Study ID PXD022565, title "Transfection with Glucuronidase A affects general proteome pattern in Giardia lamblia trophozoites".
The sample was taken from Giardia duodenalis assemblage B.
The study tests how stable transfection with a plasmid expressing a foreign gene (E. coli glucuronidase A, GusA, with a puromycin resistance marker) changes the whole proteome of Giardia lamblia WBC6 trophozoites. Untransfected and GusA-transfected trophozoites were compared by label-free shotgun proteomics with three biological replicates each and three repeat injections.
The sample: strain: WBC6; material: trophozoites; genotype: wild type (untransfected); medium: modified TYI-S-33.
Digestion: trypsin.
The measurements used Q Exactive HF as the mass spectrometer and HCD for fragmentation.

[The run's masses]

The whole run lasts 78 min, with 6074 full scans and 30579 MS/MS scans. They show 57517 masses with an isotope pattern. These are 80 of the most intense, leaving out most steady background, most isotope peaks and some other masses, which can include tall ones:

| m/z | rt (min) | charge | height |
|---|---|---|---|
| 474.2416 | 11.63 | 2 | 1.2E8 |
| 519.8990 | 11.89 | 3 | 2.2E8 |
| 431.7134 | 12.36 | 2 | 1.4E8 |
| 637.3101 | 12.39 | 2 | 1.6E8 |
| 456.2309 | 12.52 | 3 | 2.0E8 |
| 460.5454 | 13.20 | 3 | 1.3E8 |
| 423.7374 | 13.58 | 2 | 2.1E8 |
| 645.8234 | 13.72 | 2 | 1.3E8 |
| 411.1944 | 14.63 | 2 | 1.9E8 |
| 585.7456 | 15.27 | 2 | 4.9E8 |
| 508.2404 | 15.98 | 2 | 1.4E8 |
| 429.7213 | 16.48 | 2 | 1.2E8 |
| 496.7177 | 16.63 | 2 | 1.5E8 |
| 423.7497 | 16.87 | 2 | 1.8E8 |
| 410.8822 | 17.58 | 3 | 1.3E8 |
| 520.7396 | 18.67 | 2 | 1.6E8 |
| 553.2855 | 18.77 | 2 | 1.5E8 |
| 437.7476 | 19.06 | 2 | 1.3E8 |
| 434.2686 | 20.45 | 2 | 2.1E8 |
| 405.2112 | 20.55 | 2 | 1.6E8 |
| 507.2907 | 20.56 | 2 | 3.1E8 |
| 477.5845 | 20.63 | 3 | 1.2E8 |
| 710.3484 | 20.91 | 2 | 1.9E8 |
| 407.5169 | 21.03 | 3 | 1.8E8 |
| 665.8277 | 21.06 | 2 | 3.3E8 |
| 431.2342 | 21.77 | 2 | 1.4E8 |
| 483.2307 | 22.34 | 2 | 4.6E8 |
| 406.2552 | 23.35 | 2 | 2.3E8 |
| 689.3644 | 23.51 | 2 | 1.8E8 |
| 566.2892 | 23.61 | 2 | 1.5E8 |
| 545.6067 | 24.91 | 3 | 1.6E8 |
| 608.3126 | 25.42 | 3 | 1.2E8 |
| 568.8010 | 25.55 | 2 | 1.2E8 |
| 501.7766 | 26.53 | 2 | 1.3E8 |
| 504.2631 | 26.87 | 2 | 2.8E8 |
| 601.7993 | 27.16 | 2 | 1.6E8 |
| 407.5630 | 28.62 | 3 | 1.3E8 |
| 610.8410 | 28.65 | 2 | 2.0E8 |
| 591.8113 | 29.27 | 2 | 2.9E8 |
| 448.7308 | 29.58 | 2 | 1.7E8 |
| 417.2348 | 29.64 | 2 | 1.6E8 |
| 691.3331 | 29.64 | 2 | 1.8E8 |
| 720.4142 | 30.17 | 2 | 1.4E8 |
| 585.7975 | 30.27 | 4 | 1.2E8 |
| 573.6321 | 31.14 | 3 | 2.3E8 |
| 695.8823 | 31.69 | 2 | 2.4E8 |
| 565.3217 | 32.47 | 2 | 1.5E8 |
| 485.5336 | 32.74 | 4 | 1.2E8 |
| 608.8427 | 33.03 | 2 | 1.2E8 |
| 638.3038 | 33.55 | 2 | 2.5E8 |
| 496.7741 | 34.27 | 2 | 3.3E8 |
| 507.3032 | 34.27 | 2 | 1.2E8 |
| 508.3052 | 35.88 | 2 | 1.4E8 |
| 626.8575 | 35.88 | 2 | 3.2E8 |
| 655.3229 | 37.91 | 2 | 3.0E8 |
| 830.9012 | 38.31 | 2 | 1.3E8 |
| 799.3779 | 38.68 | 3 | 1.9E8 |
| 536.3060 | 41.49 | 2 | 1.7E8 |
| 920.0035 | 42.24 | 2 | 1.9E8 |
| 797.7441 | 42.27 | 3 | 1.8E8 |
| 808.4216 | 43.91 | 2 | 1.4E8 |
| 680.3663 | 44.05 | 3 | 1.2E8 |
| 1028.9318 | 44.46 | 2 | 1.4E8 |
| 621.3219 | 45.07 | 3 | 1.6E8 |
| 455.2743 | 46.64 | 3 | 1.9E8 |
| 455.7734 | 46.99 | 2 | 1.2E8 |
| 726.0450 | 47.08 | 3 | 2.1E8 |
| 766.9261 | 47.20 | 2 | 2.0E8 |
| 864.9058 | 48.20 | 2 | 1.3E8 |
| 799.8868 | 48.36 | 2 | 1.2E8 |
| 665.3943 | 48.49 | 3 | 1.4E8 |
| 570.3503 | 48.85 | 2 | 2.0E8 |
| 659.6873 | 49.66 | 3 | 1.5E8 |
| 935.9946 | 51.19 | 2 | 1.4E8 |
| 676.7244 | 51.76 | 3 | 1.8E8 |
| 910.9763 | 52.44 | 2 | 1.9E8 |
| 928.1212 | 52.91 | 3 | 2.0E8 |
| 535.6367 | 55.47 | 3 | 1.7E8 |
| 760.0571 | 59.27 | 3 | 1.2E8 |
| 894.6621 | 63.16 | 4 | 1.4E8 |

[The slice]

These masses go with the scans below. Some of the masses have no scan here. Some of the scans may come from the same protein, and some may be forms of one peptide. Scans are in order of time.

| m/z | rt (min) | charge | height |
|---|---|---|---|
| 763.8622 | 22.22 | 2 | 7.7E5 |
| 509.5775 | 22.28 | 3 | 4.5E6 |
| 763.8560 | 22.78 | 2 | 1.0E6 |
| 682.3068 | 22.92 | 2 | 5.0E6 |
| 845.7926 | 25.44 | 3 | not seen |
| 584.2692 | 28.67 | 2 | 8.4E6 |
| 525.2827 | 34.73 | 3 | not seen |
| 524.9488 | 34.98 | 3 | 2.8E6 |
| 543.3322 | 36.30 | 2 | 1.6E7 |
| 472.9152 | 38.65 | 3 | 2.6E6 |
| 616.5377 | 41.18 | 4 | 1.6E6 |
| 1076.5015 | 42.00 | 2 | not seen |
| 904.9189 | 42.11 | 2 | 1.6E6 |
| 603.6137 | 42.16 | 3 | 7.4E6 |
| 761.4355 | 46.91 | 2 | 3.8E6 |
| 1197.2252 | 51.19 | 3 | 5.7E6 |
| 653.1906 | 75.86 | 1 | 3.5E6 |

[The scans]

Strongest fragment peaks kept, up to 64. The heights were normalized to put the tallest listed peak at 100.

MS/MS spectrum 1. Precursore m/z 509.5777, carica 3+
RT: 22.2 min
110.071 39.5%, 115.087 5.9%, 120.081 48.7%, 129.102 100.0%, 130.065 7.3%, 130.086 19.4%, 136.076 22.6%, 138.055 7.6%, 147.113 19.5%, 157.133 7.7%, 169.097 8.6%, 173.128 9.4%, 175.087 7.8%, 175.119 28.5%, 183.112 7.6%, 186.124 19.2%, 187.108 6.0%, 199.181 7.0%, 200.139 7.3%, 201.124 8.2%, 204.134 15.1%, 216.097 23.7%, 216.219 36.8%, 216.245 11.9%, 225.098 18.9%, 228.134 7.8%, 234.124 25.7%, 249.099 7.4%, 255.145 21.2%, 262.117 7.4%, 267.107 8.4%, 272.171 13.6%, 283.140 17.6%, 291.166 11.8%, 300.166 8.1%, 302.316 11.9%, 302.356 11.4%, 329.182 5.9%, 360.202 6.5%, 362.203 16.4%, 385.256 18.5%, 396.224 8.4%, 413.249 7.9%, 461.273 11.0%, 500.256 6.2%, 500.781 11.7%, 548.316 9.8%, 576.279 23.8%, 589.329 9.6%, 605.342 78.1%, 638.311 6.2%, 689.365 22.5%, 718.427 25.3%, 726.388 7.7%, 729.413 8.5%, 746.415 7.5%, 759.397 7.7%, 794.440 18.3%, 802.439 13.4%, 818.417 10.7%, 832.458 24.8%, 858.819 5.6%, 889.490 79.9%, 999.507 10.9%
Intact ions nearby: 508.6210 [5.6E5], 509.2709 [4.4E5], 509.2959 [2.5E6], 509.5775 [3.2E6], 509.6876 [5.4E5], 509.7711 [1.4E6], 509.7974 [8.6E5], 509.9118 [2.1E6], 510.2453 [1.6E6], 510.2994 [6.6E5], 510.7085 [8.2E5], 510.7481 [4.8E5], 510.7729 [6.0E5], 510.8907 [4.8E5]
Assigned peaks: y1 +K 147.113, y2 +G 204.134, y3 +S 291.166, y4 +A 362.203, y5 +V 461.273, y6 +Q 589.329, y7 +H 726.388, y9 +C[Carbamidomethyl]L 999.507, y9^2 500.256, b2 +NF 262.117, y1-H2O 129.102, y1-NH3 130.086, y2-NH3 187.108, a2 234.124, internal-ASG 216.097, immonium H 110.071, immonium F 120.081
Sequence: NFEHC[Carbamidomethyl]LHQVASGK (prob. 99%)
Probably co-isolated: KGNLGYLPR/2 at m/z 509.30, with y1 175.119, b2 186.124, y2 272.171, b3 300.166, y3 385.256, b4 413.249, y4 548.316, y5 605.342, y6 718.427, b7 746.415, y8 889.490

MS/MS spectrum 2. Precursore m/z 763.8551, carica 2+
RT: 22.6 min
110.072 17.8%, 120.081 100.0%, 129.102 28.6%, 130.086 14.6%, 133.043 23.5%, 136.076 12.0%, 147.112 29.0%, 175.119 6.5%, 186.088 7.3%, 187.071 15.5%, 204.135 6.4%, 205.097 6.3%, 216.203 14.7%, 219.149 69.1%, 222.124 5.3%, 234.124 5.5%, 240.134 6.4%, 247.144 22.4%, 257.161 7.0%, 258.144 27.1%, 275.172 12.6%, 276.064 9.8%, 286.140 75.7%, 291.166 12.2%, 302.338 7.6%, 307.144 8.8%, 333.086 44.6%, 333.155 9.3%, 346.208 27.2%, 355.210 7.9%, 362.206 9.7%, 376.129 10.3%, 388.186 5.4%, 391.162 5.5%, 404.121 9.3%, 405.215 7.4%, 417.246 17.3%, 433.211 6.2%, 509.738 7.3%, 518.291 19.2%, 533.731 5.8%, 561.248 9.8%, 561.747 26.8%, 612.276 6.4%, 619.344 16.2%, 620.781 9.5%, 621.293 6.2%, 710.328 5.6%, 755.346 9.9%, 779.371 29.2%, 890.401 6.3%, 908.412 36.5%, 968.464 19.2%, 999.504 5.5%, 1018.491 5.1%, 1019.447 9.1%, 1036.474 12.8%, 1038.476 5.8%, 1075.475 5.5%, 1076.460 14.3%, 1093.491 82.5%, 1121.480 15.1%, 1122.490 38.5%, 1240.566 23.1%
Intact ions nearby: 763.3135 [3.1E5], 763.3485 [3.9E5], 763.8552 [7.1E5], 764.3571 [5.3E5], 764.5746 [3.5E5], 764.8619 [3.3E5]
The same neutral mass as scan 1, at another charge and at about the same time. The peaks in common include that scan's y1, y2, y3, y4 and y9.
Assigned peaks: y1 +K 147.112, y2 +G 204.135, y3 +S 291.166, y4 +A 362.206, y9 999.504, b3 +NFE 391.162, b8^2 533.731, y1-H2O 129.102, y1-NH3 130.086, a2 234.124, precursor-NH3^2 755.346, immonium H 110.072, immonium F 120.081, immonium C(cam) 133.043
Sequence: NFEHC[Carbamidomethyl]LHQVASGK (prob. 75%)

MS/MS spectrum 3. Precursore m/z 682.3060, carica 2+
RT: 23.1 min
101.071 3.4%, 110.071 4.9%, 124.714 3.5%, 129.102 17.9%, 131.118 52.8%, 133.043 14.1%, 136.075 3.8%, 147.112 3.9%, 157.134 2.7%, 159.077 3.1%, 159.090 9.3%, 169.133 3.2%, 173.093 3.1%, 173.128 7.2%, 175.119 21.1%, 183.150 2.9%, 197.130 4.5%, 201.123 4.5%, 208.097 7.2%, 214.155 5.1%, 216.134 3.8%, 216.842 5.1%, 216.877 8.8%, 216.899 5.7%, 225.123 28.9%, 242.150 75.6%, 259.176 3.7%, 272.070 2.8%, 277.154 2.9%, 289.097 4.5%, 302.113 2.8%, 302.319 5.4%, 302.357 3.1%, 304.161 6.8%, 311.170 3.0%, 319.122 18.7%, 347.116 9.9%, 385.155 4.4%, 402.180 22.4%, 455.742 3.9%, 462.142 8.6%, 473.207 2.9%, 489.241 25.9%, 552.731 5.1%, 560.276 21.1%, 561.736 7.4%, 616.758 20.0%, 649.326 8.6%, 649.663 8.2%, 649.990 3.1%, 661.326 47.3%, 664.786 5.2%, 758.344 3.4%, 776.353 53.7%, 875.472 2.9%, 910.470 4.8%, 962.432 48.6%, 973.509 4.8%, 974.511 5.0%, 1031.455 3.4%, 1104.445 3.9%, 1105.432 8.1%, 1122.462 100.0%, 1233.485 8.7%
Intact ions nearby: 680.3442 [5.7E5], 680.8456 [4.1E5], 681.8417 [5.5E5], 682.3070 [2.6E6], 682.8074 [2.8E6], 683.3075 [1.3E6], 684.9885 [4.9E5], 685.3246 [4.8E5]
Assigned peaks: y1 +R 175.119, y2 +E 304.161, y4 +GQ 489.241, y5 +A 560.276, y6 +T 661.326, y7 +D 776.353, y8 +W 962.432, y9 +C[Carbamidomethyl] 1122.462, y9^2 561.736, b2 +LQ 242.150, b3 +C[Carbamidomethyl] 402.180, y7-H2O 758.344, y8-NH3^2 473.207, y9-H2O 1104.445, y9-NH3 1105.432, y9-H2O^2 552.731, y10-NH3 1233.485, y10-H2O^2 616.758, b2-NH3 225.123, b3-NH3 385.155, a2 214.155, internal-TA 173.093, internal-QC[Carbamidomethyl] 289.097, internal-WD 302.113, internal-C[Carbamidomethyl]W-CO 319.122, internal-C[Carbamidomethyl]W 347.116, internal-C[Carbamidomethyl]WD 462.142, immonium Q 101.071, immonium C(cam) 133.043, immonium W 159.090
Sequence: LQC[Carbamidomethyl]WDTAGQER (prob. 99%)
From: Rab11/ Small GTPase (QR46_4767, A0A132NMH9)

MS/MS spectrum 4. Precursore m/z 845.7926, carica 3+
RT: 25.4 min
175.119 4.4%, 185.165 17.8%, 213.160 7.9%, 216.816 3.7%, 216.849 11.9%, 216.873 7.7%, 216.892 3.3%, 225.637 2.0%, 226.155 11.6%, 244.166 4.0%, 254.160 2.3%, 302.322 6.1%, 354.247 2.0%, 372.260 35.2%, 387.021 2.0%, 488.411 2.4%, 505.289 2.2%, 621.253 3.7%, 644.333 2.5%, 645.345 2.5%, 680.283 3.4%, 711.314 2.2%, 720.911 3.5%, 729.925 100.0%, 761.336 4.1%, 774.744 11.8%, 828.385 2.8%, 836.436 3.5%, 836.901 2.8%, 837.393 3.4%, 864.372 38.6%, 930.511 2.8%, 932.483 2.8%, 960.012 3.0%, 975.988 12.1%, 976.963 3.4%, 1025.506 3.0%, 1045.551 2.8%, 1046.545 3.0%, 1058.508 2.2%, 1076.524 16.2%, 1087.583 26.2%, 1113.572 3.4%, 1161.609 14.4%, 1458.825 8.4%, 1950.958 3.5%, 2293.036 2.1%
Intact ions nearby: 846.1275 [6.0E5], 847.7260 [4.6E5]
Assigned peaks: y3 +PKK 372.260, y14^2 729.925, y22^2 1161.609, y22^3 774.744, b2 +IV 213.160, b10 1076.524, b10-H2O 1058.508, a2 185.165, internal-PK 226.155, internal-PR 254.160, internal-PSGYTD 621.253
Sequence: IVPSGYTDKDPRPLAPAPATDPKK selected as M+1 (prob. 60%)

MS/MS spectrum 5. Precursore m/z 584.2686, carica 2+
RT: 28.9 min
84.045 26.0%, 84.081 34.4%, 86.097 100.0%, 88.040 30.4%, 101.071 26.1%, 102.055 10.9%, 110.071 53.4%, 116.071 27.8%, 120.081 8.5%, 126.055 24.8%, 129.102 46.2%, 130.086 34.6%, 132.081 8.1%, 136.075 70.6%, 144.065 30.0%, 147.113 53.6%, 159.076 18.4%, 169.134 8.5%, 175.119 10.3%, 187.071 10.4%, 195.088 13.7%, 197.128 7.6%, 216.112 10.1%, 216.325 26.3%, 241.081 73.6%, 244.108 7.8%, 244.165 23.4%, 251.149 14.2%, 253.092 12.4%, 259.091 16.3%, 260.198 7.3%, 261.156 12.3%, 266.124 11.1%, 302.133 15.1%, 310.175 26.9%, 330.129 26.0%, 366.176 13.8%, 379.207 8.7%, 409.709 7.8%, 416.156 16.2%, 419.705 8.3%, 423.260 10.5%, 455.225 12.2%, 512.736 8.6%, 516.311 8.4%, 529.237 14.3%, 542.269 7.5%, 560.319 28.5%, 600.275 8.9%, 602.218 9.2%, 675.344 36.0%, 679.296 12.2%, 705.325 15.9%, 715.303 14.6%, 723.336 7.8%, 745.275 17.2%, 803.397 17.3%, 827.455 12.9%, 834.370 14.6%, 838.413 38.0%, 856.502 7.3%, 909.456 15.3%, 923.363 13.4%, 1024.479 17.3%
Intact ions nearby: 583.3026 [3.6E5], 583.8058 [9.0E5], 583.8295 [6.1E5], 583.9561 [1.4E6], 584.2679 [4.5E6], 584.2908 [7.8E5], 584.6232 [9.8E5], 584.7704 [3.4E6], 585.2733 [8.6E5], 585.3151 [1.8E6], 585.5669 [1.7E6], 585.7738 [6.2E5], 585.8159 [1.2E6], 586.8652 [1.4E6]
Assigned peaks: y1 +K 147.113, y2 +Y 310.175, y3 +L 423.260, y4 +H 560.319, y5 +D 675.344, y6 +Y 838.413, y6^2 419.705, y7 +A 909.456, y7^2 455.225, y8 +D 1024.479, y8^2 512.736, b1 +[Acetyl]-T 144.065, b2 +D 259.091, b3 +A 330.129, b6 +YDH 745.275, y1-H2O 129.102, y1-NH3 130.086, b2-H2O 241.081, a1 116.071, a3 302.133, internal-DA-CO 159.076, internal-DA 187.071, internal-HL 251.149, internal-DH 253.092, internal-DHL 366.176, internal-YDH 416.156, internal-YDHL 529.237, immonium K-NH3 84.081, immonium L/I 86.097, immonium D 88.040, immonium H 110.071, immonium Y 136.075
Sequence: [Acetyl]-TDAYDHLYK (prob. 99%)
From: Rab11/ Small GTPase (QR46_4767, A0A132NMH9)

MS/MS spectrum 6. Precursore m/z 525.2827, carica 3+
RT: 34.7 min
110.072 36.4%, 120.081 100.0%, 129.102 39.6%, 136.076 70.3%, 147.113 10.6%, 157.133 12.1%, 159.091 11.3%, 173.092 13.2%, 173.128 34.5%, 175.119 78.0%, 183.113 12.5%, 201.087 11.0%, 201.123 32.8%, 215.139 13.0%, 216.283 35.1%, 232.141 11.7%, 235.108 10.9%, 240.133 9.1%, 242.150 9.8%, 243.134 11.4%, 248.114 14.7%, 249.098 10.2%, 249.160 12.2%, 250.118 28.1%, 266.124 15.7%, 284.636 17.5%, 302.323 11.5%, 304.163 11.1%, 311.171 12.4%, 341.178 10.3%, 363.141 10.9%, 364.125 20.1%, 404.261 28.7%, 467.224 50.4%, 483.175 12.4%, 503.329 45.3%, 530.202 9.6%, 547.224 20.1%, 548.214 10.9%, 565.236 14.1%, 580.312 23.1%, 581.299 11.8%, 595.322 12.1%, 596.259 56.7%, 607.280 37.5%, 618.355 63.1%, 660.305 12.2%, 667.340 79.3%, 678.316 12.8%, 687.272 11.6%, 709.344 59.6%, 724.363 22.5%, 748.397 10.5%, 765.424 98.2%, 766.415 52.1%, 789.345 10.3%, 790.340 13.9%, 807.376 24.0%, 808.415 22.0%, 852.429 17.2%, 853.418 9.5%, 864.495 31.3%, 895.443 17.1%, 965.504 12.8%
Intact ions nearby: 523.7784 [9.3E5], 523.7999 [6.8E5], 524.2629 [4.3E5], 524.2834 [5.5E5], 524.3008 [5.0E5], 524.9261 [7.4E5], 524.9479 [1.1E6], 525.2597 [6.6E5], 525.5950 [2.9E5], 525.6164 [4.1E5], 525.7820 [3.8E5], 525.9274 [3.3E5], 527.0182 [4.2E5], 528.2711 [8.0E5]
Assigned peaks: y1 +R 175.119, y3 +TK 404.261, y4 +V 503.329, y5 +D 618.355, y6 +F 765.424, y7 +V 864.495, b3 +GAH 266.124, b5 +GC[Carbamidomethyl] 483.175, b6 +L 596.259, b7 +L 709.344, b8 +V 808.415, y6-NH3 748.397, b3-H2O 248.114, internal-VT-CO 173.128, internal-VT-H2O 183.113, internal-VT 201.123, immonium H 110.072, immonium F 120.081
Sequence: GAHGC[Carbamidomethyl]LLVFDVTKR selected as M+1 (prob. 99%)
From: Rab11/ Small GTPase (QR46_4767, A0A132NMH9)

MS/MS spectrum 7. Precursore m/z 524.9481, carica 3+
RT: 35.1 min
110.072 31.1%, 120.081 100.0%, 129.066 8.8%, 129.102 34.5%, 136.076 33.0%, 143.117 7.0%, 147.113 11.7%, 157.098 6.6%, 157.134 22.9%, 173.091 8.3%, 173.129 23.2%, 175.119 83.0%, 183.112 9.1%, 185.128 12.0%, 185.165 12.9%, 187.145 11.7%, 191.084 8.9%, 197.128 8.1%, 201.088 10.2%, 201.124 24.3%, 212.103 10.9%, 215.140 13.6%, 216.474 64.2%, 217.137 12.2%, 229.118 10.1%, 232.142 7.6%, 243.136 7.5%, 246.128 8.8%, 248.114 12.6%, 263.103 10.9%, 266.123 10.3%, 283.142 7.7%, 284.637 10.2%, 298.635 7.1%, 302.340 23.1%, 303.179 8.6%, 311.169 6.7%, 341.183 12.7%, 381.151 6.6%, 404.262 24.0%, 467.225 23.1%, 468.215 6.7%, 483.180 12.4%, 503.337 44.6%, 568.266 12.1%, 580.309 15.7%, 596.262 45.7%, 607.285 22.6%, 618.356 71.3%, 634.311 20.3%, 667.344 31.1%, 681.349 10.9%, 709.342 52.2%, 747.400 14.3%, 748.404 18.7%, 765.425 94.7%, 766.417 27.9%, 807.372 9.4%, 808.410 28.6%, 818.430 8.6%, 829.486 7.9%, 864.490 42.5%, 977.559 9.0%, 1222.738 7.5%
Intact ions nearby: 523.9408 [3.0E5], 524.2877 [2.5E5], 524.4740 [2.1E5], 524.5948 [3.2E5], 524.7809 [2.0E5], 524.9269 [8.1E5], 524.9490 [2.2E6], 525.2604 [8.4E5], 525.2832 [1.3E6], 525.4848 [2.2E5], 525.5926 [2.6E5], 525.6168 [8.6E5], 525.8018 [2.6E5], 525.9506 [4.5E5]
Assigned peaks: y1 +R 175.119, y3 +TK 404.262, y4 +V 503.337, y5 +D 618.356, y6 +F 765.425, y7 +V 864.490, y8 +L 977.559, b2 +GA 129.066, b3 +H 266.123, b5 +GC[Carbamidomethyl] 483.180, b6 +L 596.262, b6^2 298.635, b7 +L 709.342, b8 +V 808.410, y6-NH3 748.404, b3-H2O 248.114, a6 568.266, a7 681.349, internal-VT-CO 173.129, internal-VT-H2O 183.112, internal-VT 201.124, internal-FD 263.103, immonium H 110.072, immonium F 120.081
Sequence: GAHGC[Carbamidomethyl]LLVFDVTKR (prob. 99%)
From: Rab11/ Small GTPase (QR46_4767, A0A132NMH9)

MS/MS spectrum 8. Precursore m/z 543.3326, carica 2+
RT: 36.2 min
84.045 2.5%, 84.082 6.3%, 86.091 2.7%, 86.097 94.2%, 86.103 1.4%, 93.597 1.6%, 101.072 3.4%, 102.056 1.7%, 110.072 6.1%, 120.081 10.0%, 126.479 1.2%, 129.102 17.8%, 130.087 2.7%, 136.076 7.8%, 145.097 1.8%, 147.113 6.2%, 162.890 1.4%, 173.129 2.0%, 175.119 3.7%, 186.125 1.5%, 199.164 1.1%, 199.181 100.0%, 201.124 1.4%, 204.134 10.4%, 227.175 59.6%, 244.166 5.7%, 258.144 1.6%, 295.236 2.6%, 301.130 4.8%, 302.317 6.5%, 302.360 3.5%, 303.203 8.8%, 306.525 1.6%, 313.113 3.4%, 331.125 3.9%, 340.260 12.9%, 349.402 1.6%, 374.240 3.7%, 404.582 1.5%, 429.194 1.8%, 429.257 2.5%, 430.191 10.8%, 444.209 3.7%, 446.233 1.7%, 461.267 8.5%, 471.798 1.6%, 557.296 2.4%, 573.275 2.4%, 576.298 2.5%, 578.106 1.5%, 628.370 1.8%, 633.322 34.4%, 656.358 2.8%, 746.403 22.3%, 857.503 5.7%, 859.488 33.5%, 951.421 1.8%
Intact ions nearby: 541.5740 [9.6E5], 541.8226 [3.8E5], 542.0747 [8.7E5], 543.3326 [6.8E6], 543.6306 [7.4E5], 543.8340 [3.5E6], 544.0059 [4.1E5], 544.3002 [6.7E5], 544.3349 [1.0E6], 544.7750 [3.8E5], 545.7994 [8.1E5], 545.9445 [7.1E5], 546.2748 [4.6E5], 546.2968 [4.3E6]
Assigned peaks: y1 +K 147.113, y2 +G 204.134, y3 +V 303.203, y4 +A 374.240, y5 +S 461.267, y6 +D 576.298, y7 +G 633.322, y8 +I 746.403, y9 +L 859.488, b2 +LI 227.175, b3 +L 340.260, y1-H2O 129.102, y1-NH3 130.087, y2-H2O 186.125, a2 199.181, internal-SAV 258.144, internal-GDSA 331.125, immonium K-NH3 84.082, immonium L/I 86.097
Sequence: LILIGDSAVGK (prob. 99%)
From: Rab11/ Small GTPase (QR46_4767, A0A132NMH9)

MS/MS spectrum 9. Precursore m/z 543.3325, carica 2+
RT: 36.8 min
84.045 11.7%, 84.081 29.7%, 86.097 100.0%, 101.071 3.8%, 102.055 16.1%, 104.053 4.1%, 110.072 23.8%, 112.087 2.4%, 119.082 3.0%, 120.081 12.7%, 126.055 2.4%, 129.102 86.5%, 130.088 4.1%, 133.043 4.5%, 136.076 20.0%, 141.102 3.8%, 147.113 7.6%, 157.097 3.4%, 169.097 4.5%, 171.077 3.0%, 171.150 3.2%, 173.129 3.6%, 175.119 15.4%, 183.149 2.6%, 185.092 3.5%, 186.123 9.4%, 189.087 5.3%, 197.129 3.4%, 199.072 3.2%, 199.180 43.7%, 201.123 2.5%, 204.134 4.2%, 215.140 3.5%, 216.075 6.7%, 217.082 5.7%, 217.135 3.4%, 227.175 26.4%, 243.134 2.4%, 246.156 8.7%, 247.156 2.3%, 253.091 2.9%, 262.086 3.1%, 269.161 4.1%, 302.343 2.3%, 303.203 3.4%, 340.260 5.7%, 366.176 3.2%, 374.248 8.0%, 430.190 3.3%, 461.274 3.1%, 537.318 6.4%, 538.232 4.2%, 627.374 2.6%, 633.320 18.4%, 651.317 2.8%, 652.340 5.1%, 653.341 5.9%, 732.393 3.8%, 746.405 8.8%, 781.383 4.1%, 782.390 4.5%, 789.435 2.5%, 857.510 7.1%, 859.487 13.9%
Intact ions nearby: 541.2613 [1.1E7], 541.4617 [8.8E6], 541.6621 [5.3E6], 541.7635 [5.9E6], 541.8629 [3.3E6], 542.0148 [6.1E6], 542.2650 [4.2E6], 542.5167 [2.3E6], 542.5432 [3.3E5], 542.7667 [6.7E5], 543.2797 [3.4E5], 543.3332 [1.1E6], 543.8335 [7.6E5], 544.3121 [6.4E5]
The same precursor as scan 8. Shared peaks include scan 8's b3, y1, y2, y3, y5, y7, y8 and y9.
Assigned peaks: y1 +K 147.113, y2 +G 204.134, y3 +V 303.203, y5 +SA 461.274, y7 +GD 633.320, y8 +I 746.405, y9 +L 859.487, b2 +LI 227.175, b3 +L 340.260, y1-H2O 129.102, y1-NH3 130.088, a2 199.180, immonium K-NH3 84.081, immonium L/I 86.097
Sequence: LILIGDSAVGK (prob. 99%)
From: Rab11/ Small GTPase (QR46_4767, A0A132NMH9)
Probably co-isolated: GKSELDHLTC[Carbamidomethyl]ELEDYKAR/4 at m/z 541.76, with y1 175.119, b2 186.123, y2 246.156, y3 374.248, y4 537.318, y5 652.340, y6 781.383

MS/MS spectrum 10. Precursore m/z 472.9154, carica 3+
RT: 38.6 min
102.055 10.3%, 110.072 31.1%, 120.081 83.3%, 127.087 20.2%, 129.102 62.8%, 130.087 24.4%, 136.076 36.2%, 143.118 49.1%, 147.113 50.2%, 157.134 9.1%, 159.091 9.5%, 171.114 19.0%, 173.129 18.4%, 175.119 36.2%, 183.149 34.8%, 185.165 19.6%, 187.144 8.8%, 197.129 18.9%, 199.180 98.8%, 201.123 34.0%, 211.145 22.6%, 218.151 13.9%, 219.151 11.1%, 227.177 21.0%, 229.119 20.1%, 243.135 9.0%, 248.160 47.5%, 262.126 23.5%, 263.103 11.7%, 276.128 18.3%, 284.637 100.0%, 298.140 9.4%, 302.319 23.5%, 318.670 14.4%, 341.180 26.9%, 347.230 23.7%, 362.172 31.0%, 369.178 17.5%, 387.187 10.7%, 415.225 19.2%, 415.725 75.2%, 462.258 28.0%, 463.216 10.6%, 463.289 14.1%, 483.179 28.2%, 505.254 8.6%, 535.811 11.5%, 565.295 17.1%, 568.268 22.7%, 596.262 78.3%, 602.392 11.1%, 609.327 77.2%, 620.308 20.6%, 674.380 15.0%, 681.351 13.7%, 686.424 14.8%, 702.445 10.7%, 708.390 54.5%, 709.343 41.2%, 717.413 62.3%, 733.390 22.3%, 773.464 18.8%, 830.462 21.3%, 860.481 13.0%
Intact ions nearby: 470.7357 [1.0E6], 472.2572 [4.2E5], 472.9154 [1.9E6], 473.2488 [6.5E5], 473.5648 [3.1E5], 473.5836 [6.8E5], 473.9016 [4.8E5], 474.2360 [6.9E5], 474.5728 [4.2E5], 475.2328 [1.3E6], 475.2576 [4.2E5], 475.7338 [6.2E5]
Against scan 7, this peptide measures about 156.10 Da lighter. The peaks in common include scan 7's b5, b6 and b7. Moved by the same mass: scan 7's y3 to 248.160 (y2 here), y4 to 347.230 (y3 here), y5 to 462.258 (y4 here), y6 to 609.327 (y5 here), y7 to 708.390 (y6 here).
Assigned peaks: y1 +K 147.113, y2 +T 248.160, y3 +V 347.230, y4 +D 462.258, y5 +F 609.327, y6 +V 708.390, b5 483.179, b6 +L 596.262, b7 +L 709.343, y1-H2O 129.102, y1-NH3 130.087, a6 568.268, a7 681.351, internal-VFD 362.172, internal-FDVT 463.216, immonium H 110.072, immonium F 120.081
Sequence: GAHGC[Carbamidomethyl]LLVFDVTK (prob. 99%)
From: Rab11/ Small GTPase (QR46_4767, A0A132NMH9)

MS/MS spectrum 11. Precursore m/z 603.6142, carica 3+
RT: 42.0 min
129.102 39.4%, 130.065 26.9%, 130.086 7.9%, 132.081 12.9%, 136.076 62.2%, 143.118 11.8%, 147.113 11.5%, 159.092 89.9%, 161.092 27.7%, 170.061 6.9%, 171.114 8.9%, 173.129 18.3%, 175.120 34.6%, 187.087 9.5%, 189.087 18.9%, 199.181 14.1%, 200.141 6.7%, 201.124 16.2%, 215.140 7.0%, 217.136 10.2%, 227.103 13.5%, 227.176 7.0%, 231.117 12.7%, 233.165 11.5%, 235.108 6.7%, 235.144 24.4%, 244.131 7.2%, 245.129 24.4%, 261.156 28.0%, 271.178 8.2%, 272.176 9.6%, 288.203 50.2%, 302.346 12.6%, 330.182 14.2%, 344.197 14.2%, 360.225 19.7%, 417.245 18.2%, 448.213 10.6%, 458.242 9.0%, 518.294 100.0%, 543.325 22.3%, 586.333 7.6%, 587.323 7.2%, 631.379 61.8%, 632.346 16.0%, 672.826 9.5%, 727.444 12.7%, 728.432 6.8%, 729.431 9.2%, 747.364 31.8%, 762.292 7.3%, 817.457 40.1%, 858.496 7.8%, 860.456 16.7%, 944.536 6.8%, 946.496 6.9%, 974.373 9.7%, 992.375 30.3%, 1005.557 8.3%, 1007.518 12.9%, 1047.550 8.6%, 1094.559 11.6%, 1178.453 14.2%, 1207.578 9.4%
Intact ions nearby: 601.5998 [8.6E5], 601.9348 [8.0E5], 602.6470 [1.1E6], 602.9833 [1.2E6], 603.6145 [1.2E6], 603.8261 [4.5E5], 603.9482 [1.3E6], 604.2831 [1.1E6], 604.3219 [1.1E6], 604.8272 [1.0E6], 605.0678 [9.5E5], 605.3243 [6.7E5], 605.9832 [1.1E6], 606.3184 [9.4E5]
Assigned peaks: y1 +R 175.120, y2 +L 288.203, y3 +E 417.245, y4 +T 518.294, y5 +L 631.379, y6 +W 817.457, y7 +E 946.496, y8 +T 1047.550, y9 +C[Carbamidomethyl] 1207.578, y10^2 +H 672.826, b2 +TS 189.087, b6 762.292, b8 +TE 992.375, b9 +W 1178.453, y2-NH3 271.178, b8-H2O 974.373, a2 161.092, internal-LT 215.140, internal-SF 235.108, immonium W 159.092
Sequence: TSFEHC[Carbamidomethyl]TEWLTELR (prob. 99%)
From: Rab11/ Small GTPase (QR46_4767, A0A132NMH9)

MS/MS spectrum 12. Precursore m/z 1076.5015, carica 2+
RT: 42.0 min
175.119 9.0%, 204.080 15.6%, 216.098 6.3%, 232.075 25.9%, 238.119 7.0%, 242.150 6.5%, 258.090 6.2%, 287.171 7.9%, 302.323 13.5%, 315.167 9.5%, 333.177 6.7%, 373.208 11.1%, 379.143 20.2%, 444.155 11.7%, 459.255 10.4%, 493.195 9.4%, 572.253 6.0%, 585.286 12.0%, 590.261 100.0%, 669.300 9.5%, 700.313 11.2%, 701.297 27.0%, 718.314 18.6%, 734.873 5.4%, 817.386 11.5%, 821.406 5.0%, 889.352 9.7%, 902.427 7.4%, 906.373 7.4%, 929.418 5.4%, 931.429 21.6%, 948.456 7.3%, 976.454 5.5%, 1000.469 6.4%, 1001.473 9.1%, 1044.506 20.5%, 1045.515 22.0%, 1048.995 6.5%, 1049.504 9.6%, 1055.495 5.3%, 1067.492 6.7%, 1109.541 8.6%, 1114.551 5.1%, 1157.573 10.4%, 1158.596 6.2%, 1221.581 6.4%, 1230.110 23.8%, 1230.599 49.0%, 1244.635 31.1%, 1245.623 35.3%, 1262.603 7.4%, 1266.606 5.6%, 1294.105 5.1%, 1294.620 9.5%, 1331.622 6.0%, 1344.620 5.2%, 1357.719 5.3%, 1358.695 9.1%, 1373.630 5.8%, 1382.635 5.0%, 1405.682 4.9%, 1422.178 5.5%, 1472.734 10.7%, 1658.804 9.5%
Assigned peaks: y3 +ADK 333.177, y5 +PC[Carbamidomethyl] 590.261, y6 +Q 718.314, y7 +V 817.386, y8 +N 931.429, y9 +I 1044.506, y11 +SI 1244.635, y12 +I 1357.719, y13 +N[Deamidated] 1472.734, b2 +C[Carbamidomethyl]A 232.075, b3 +F 379.143, b4 +N 493.195, b15 1658.804, y3-H2O 315.167, y5-H2O 572.253, y6-H2O 700.313, y6-NH3 701.297, y15-NH3^2 821.406, b8-H2O 889.352, a2 204.080, precursor-NH3^2 1067.492, internal-PC[Carbamidomethyl] 258.090, internal-PC[Carbamidomethyl]AD 444.155, y9 M+1 1045.515
Sequence: C[Carbamidomethyl]AFNGEN[Deamidated]ISIINVQPC[Carbamidomethyl]ADK selected as M+1 (prob. 60%); or C[Carbamidomethyl]AFNGENISIIN[Deamidated]VQPC[Carbamidomethyl]ADK selected as M+1 (prob. 15%); or C[Carbamidomethyl]AFNGENISIINVQPC[Carbamidomethyl]ADK selected as M+2 (prob. 10%)

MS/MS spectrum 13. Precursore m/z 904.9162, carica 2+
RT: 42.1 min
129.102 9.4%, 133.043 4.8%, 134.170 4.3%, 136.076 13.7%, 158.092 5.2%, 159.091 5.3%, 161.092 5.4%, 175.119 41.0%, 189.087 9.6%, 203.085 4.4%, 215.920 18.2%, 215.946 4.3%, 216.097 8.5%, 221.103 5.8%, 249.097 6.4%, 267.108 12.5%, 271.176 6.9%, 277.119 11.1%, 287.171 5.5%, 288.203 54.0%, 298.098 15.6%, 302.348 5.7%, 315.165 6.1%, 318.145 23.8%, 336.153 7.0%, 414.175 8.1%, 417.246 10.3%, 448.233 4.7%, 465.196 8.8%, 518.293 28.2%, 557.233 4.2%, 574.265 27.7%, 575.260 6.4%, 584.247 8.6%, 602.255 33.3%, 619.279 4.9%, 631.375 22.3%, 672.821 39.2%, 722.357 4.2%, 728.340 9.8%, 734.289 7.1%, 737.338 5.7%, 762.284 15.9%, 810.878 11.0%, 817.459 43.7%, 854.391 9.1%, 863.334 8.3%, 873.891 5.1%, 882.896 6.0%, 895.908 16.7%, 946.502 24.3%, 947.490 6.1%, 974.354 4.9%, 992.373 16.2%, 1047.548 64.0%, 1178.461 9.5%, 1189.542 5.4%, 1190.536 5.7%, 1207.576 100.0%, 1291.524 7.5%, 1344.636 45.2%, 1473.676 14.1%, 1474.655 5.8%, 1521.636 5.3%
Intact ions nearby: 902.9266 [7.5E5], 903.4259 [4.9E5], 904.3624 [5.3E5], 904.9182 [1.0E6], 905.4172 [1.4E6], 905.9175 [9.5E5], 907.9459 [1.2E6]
Same neutral mass as scan 11, in a different charge state and at about the same time. Recurring here: scan 11's y3, y4, y5, y6, y7, y8, y9 and y10^2.
Assigned peaks: y1 +R 175.119, y2 +L 288.203, y3 +E 417.246, y4 +T 518.293, y5 +L 631.375, y6 +W 817.459, y7 +E 946.502, y8 +T 1047.548, y9 +C[Carbamidomethyl] 1207.576, y10 +H 1344.636, y10^2 672.821, y11 +E 1473.676, y11^2 737.338, y12^2 +F 810.878, y13^2 +S 854.391, b2 +TS 189.087, b3 +F 336.153, b4 +E 465.196, b5 +H 602.255, b6 +C[Carbamidomethyl] 762.284, b7 +T 863.334, b8 +E 992.373, b9 +W 1178.461, b10 +L 1291.524, b12 +TE 1521.636, y1-NH3 158.092, y2-NH3 271.176, y9-NH3 1190.536, y11-H2O^2 728.340, b3-H2O 318.145, b5-H2O 584.247, b8-H2O 974.354, a2 161.092, a5 574.265, a6 734.289, precursor-H2O^2 895.908, internal-EH-H2O 249.097, internal-EH 267.108, internal-FE 277.119, internal-HC[Carbamidomethyl] 298.098, internal-FEH 414.175, immonium C(cam) 133.043, immonium W 159.091
Sequence: TSFEHC[Carbamidomethyl]TEWLTELR (prob. 99%)
From: Rab11/ Small GTPase (QR46_4767, A0A132NMH9)

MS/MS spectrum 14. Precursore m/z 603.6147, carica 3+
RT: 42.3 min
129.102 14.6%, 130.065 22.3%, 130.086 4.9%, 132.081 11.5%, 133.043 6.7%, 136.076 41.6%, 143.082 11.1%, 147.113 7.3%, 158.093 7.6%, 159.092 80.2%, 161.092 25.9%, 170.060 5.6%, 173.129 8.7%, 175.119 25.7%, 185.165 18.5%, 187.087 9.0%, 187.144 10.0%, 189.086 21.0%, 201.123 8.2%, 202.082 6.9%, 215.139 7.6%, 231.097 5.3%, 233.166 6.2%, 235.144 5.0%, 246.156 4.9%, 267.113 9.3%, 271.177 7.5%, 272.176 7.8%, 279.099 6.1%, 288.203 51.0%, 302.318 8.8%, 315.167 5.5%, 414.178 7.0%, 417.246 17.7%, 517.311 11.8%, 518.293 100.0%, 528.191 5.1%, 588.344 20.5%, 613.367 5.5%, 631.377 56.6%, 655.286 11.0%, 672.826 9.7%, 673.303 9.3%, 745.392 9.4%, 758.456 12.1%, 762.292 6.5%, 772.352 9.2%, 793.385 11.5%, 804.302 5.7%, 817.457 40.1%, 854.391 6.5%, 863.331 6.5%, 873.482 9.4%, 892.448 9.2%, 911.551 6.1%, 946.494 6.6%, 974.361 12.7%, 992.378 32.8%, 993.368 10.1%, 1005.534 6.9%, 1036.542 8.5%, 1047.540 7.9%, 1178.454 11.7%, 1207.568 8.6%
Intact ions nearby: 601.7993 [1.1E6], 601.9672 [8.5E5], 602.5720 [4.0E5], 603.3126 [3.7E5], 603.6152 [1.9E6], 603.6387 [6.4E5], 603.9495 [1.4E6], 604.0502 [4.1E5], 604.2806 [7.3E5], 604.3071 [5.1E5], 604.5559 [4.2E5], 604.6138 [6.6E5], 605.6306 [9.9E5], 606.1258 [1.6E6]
Same precursor as scan 11 and at about the same time. Shared peaks include scan 11's y3, y4, y5, y6, y7, y8, y9 and y10^2.
Assigned peaks: y1 +R 175.119, y2 +L 288.203, y3 +E 417.246, y4 +T 518.293, y5 +L 631.377, y6 +W 817.457, y7 +E 946.494, y8 +T 1047.540, y9 +C[Carbamidomethyl] 1207.568, y10^2 +H 672.826, y13^2 +SFE 854.391, b2 +TS 189.086, b6 762.292, b7 +T 863.331, b8 +E 992.378, b9 +W 1178.454, y1-NH3 158.093, y2-NH3 271.177, y5-H2O 613.367, b8-H2O 974.361, a2 161.092, internal-LT-CO 187.144, internal-LT 215.139, internal-TE 231.097, internal-FEH 414.178, immonium C(cam) 133.043, immonium W 159.092
Sequence: TSFEHC[Carbamidomethyl]TEWLTELR (prob. 99%)
From: Rab11/ Small GTPase (QR46_4767, A0A132NMH9)

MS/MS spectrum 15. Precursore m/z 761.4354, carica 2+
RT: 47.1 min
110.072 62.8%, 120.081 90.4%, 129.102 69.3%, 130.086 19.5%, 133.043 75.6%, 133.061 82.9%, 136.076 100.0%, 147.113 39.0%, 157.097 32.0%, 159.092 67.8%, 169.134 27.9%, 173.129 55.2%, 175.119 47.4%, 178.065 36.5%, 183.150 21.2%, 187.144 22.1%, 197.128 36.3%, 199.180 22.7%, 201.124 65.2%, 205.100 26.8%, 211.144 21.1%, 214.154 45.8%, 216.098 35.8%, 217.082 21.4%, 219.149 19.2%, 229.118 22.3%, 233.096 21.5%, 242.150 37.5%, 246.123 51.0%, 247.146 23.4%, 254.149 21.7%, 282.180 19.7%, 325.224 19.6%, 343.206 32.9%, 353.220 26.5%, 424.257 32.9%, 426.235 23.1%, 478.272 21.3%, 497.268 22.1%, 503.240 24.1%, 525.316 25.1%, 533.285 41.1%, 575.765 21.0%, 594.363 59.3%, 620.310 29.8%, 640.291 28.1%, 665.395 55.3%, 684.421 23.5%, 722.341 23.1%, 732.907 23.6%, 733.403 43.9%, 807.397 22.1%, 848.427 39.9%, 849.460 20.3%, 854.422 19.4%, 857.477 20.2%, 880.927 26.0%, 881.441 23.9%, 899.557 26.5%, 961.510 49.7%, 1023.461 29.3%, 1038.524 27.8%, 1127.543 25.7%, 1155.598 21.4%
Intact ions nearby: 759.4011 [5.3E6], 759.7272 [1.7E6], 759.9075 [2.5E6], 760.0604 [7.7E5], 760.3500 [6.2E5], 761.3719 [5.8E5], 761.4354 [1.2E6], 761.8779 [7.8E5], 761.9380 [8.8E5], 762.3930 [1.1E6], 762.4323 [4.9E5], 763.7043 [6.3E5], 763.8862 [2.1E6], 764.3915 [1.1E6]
Assigned peaks: y1 +N 133.061, y8 857.477, b2 +QL 242.150, b6 594.363, b7 +A 665.395, y2-NH3 229.118, b5-NH3 478.272, a2 214.154
Sequence: QLPVGVAPISQVSLN (prob. 30%)
From: Rab11/ Small GTPase (QR46_4767, A0A132NMH9), if the peptide is right

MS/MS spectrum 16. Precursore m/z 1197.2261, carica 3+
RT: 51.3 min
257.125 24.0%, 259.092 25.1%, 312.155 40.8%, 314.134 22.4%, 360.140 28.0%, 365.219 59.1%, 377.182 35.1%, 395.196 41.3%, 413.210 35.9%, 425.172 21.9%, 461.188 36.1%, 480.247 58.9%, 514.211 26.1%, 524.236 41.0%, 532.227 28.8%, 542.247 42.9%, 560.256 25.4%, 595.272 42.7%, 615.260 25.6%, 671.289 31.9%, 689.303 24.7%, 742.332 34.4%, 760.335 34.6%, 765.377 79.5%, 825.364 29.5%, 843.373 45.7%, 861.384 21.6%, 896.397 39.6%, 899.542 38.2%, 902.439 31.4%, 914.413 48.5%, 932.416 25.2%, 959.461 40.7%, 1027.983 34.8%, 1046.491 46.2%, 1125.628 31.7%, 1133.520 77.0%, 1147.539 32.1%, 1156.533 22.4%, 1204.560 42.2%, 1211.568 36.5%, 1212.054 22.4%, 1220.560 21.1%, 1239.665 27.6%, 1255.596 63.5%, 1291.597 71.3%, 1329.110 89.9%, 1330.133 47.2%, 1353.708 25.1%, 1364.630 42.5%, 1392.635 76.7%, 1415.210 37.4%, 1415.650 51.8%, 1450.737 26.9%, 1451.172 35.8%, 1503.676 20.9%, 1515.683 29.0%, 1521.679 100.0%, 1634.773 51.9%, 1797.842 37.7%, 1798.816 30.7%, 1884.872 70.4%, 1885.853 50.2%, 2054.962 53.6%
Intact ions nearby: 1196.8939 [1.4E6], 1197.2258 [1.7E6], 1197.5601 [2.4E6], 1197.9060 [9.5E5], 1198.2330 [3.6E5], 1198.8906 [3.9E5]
Assigned peaks: y3 +AFK 365.219, y4 +D 480.247, y5 +D 595.272, y7 +GI 765.377, y8 +H 902.439, y9 +G 959.461, y10 +S 1046.491, y11 +S 1133.520, y12 +A 1204.560, y13 +S 1291.597, y14 +T 1392.635, y15 +E 1521.679, y16 +I 1634.773, y17 +Y 1797.842, y18 +S 1884.872, y20 +GL 2054.962, y20^2 1027.983, y24^2 1255.596, y25^2 +F 1329.110, y26^2 +A 1364.630, b5 560.256, b6 +E 689.303, b7 +A 760.335, b8 +T 861.384, b9 +A 932.416, y15-H2O 1503.676, y22-NH3^2 1147.539, y23-NH3^2 1211.568, b3-H2O 312.155, b4-H2O 413.210, b5-H2O 542.247, b6-H2O 671.289, b7-H2O 742.332, b8-H2O 843.373, b9-H2O 914.413, internal-QQ 257.125, internal-EE 259.092, internal-TEE 360.140, internal-TTEE 461.188
Sequence: EVTTEEATAFAQQQGLSYIETSASSGHGIDDAFK selected as M+1 (prob. 85%); or EVTTEEATAFAQQ[Deamidated]QGLSYIETSASSGHGIDDAFK (prob. 5%); or EVTTEEATAFAQQQ[Deamidated]GLSYIETSASSGHGIDDAFK (prob. 5%)
From: Rab11/ Small GTPase (QR46_4767, A0A132NMH9)

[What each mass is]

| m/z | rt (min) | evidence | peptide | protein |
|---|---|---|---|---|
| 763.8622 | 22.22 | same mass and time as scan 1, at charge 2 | NFEHC[Carbamidomethyl]LHQVASGK | - |
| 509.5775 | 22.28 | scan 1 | NFEHC[Carbamidomethyl]LHQVASGK | - |
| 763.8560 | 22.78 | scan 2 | NFEHC[Carbamidomethyl]LHQVASGK (uncertain) | - |
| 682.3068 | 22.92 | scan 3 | LQC[Carbamidomethyl]WDTAGQER | Rab11/ Small GTPase (A0A132NMH9) |
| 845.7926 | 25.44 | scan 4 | IVPSGYTDKDPRPLAPAPATDPKK selected as M+1 (uncertain) | - |
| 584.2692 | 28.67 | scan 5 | [Acetyl]-TDAYDHLYK | Rab11/ Small GTPase (A0A132NMH9) |
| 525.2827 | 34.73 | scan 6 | GAHGC[Carbamidomethyl]LLVFDVTKR selected as M+1 | Rab11/ Small GTPase (A0A132NMH9) |
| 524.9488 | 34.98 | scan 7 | GAHGC[Carbamidomethyl]LLVFDVTKR | Rab11/ Small GTPase (A0A132NMH9) |
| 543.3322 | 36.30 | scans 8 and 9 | LILIGDSAVGK | Rab11/ Small GTPase (A0A132NMH9) |
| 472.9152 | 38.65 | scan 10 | GAHGC[Carbamidomethyl]LLVFDVTK | Rab11/ Small GTPase (A0A132NMH9) |
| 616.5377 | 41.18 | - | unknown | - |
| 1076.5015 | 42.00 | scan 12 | C[Carbamidomethyl]AFNGEN[Deamidated]ISIINVQPC[Carbamidomethyl]ADK selected as M+1 (uncertain) | - |
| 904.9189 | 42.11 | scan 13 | TSFEHC[Carbamidomethyl]TEWLTELR | Rab11/ Small GTPase (A0A132NMH9) |
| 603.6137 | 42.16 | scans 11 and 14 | TSFEHC[Carbamidomethyl]TEWLTELR | Rab11/ Small GTPase (A0A132NMH9) |
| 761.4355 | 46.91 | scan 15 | QLPVGVAPISQVSLN (only a guess) | Rab11/ Small GTPase (A0A132NMH9), if the peptide is right |
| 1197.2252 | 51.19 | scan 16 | EVTTEEATAFAQQQGLSYIETSASSGHGIDDAFK selected as M+1 | Rab11/ Small GTPase (A0A132NMH9) |
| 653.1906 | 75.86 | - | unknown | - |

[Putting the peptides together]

- Scans 3, 5, 6, 7, 8, 9, 10, 11, 13, 14 and 16: 7 peptides of Rab11/ Small GTPase (QR46_4767, A0A132NMH9). These scans cover residues 2-21, 63-73, 84-111 and 136-169 of its 216 residues. Scan 15 may belong here too.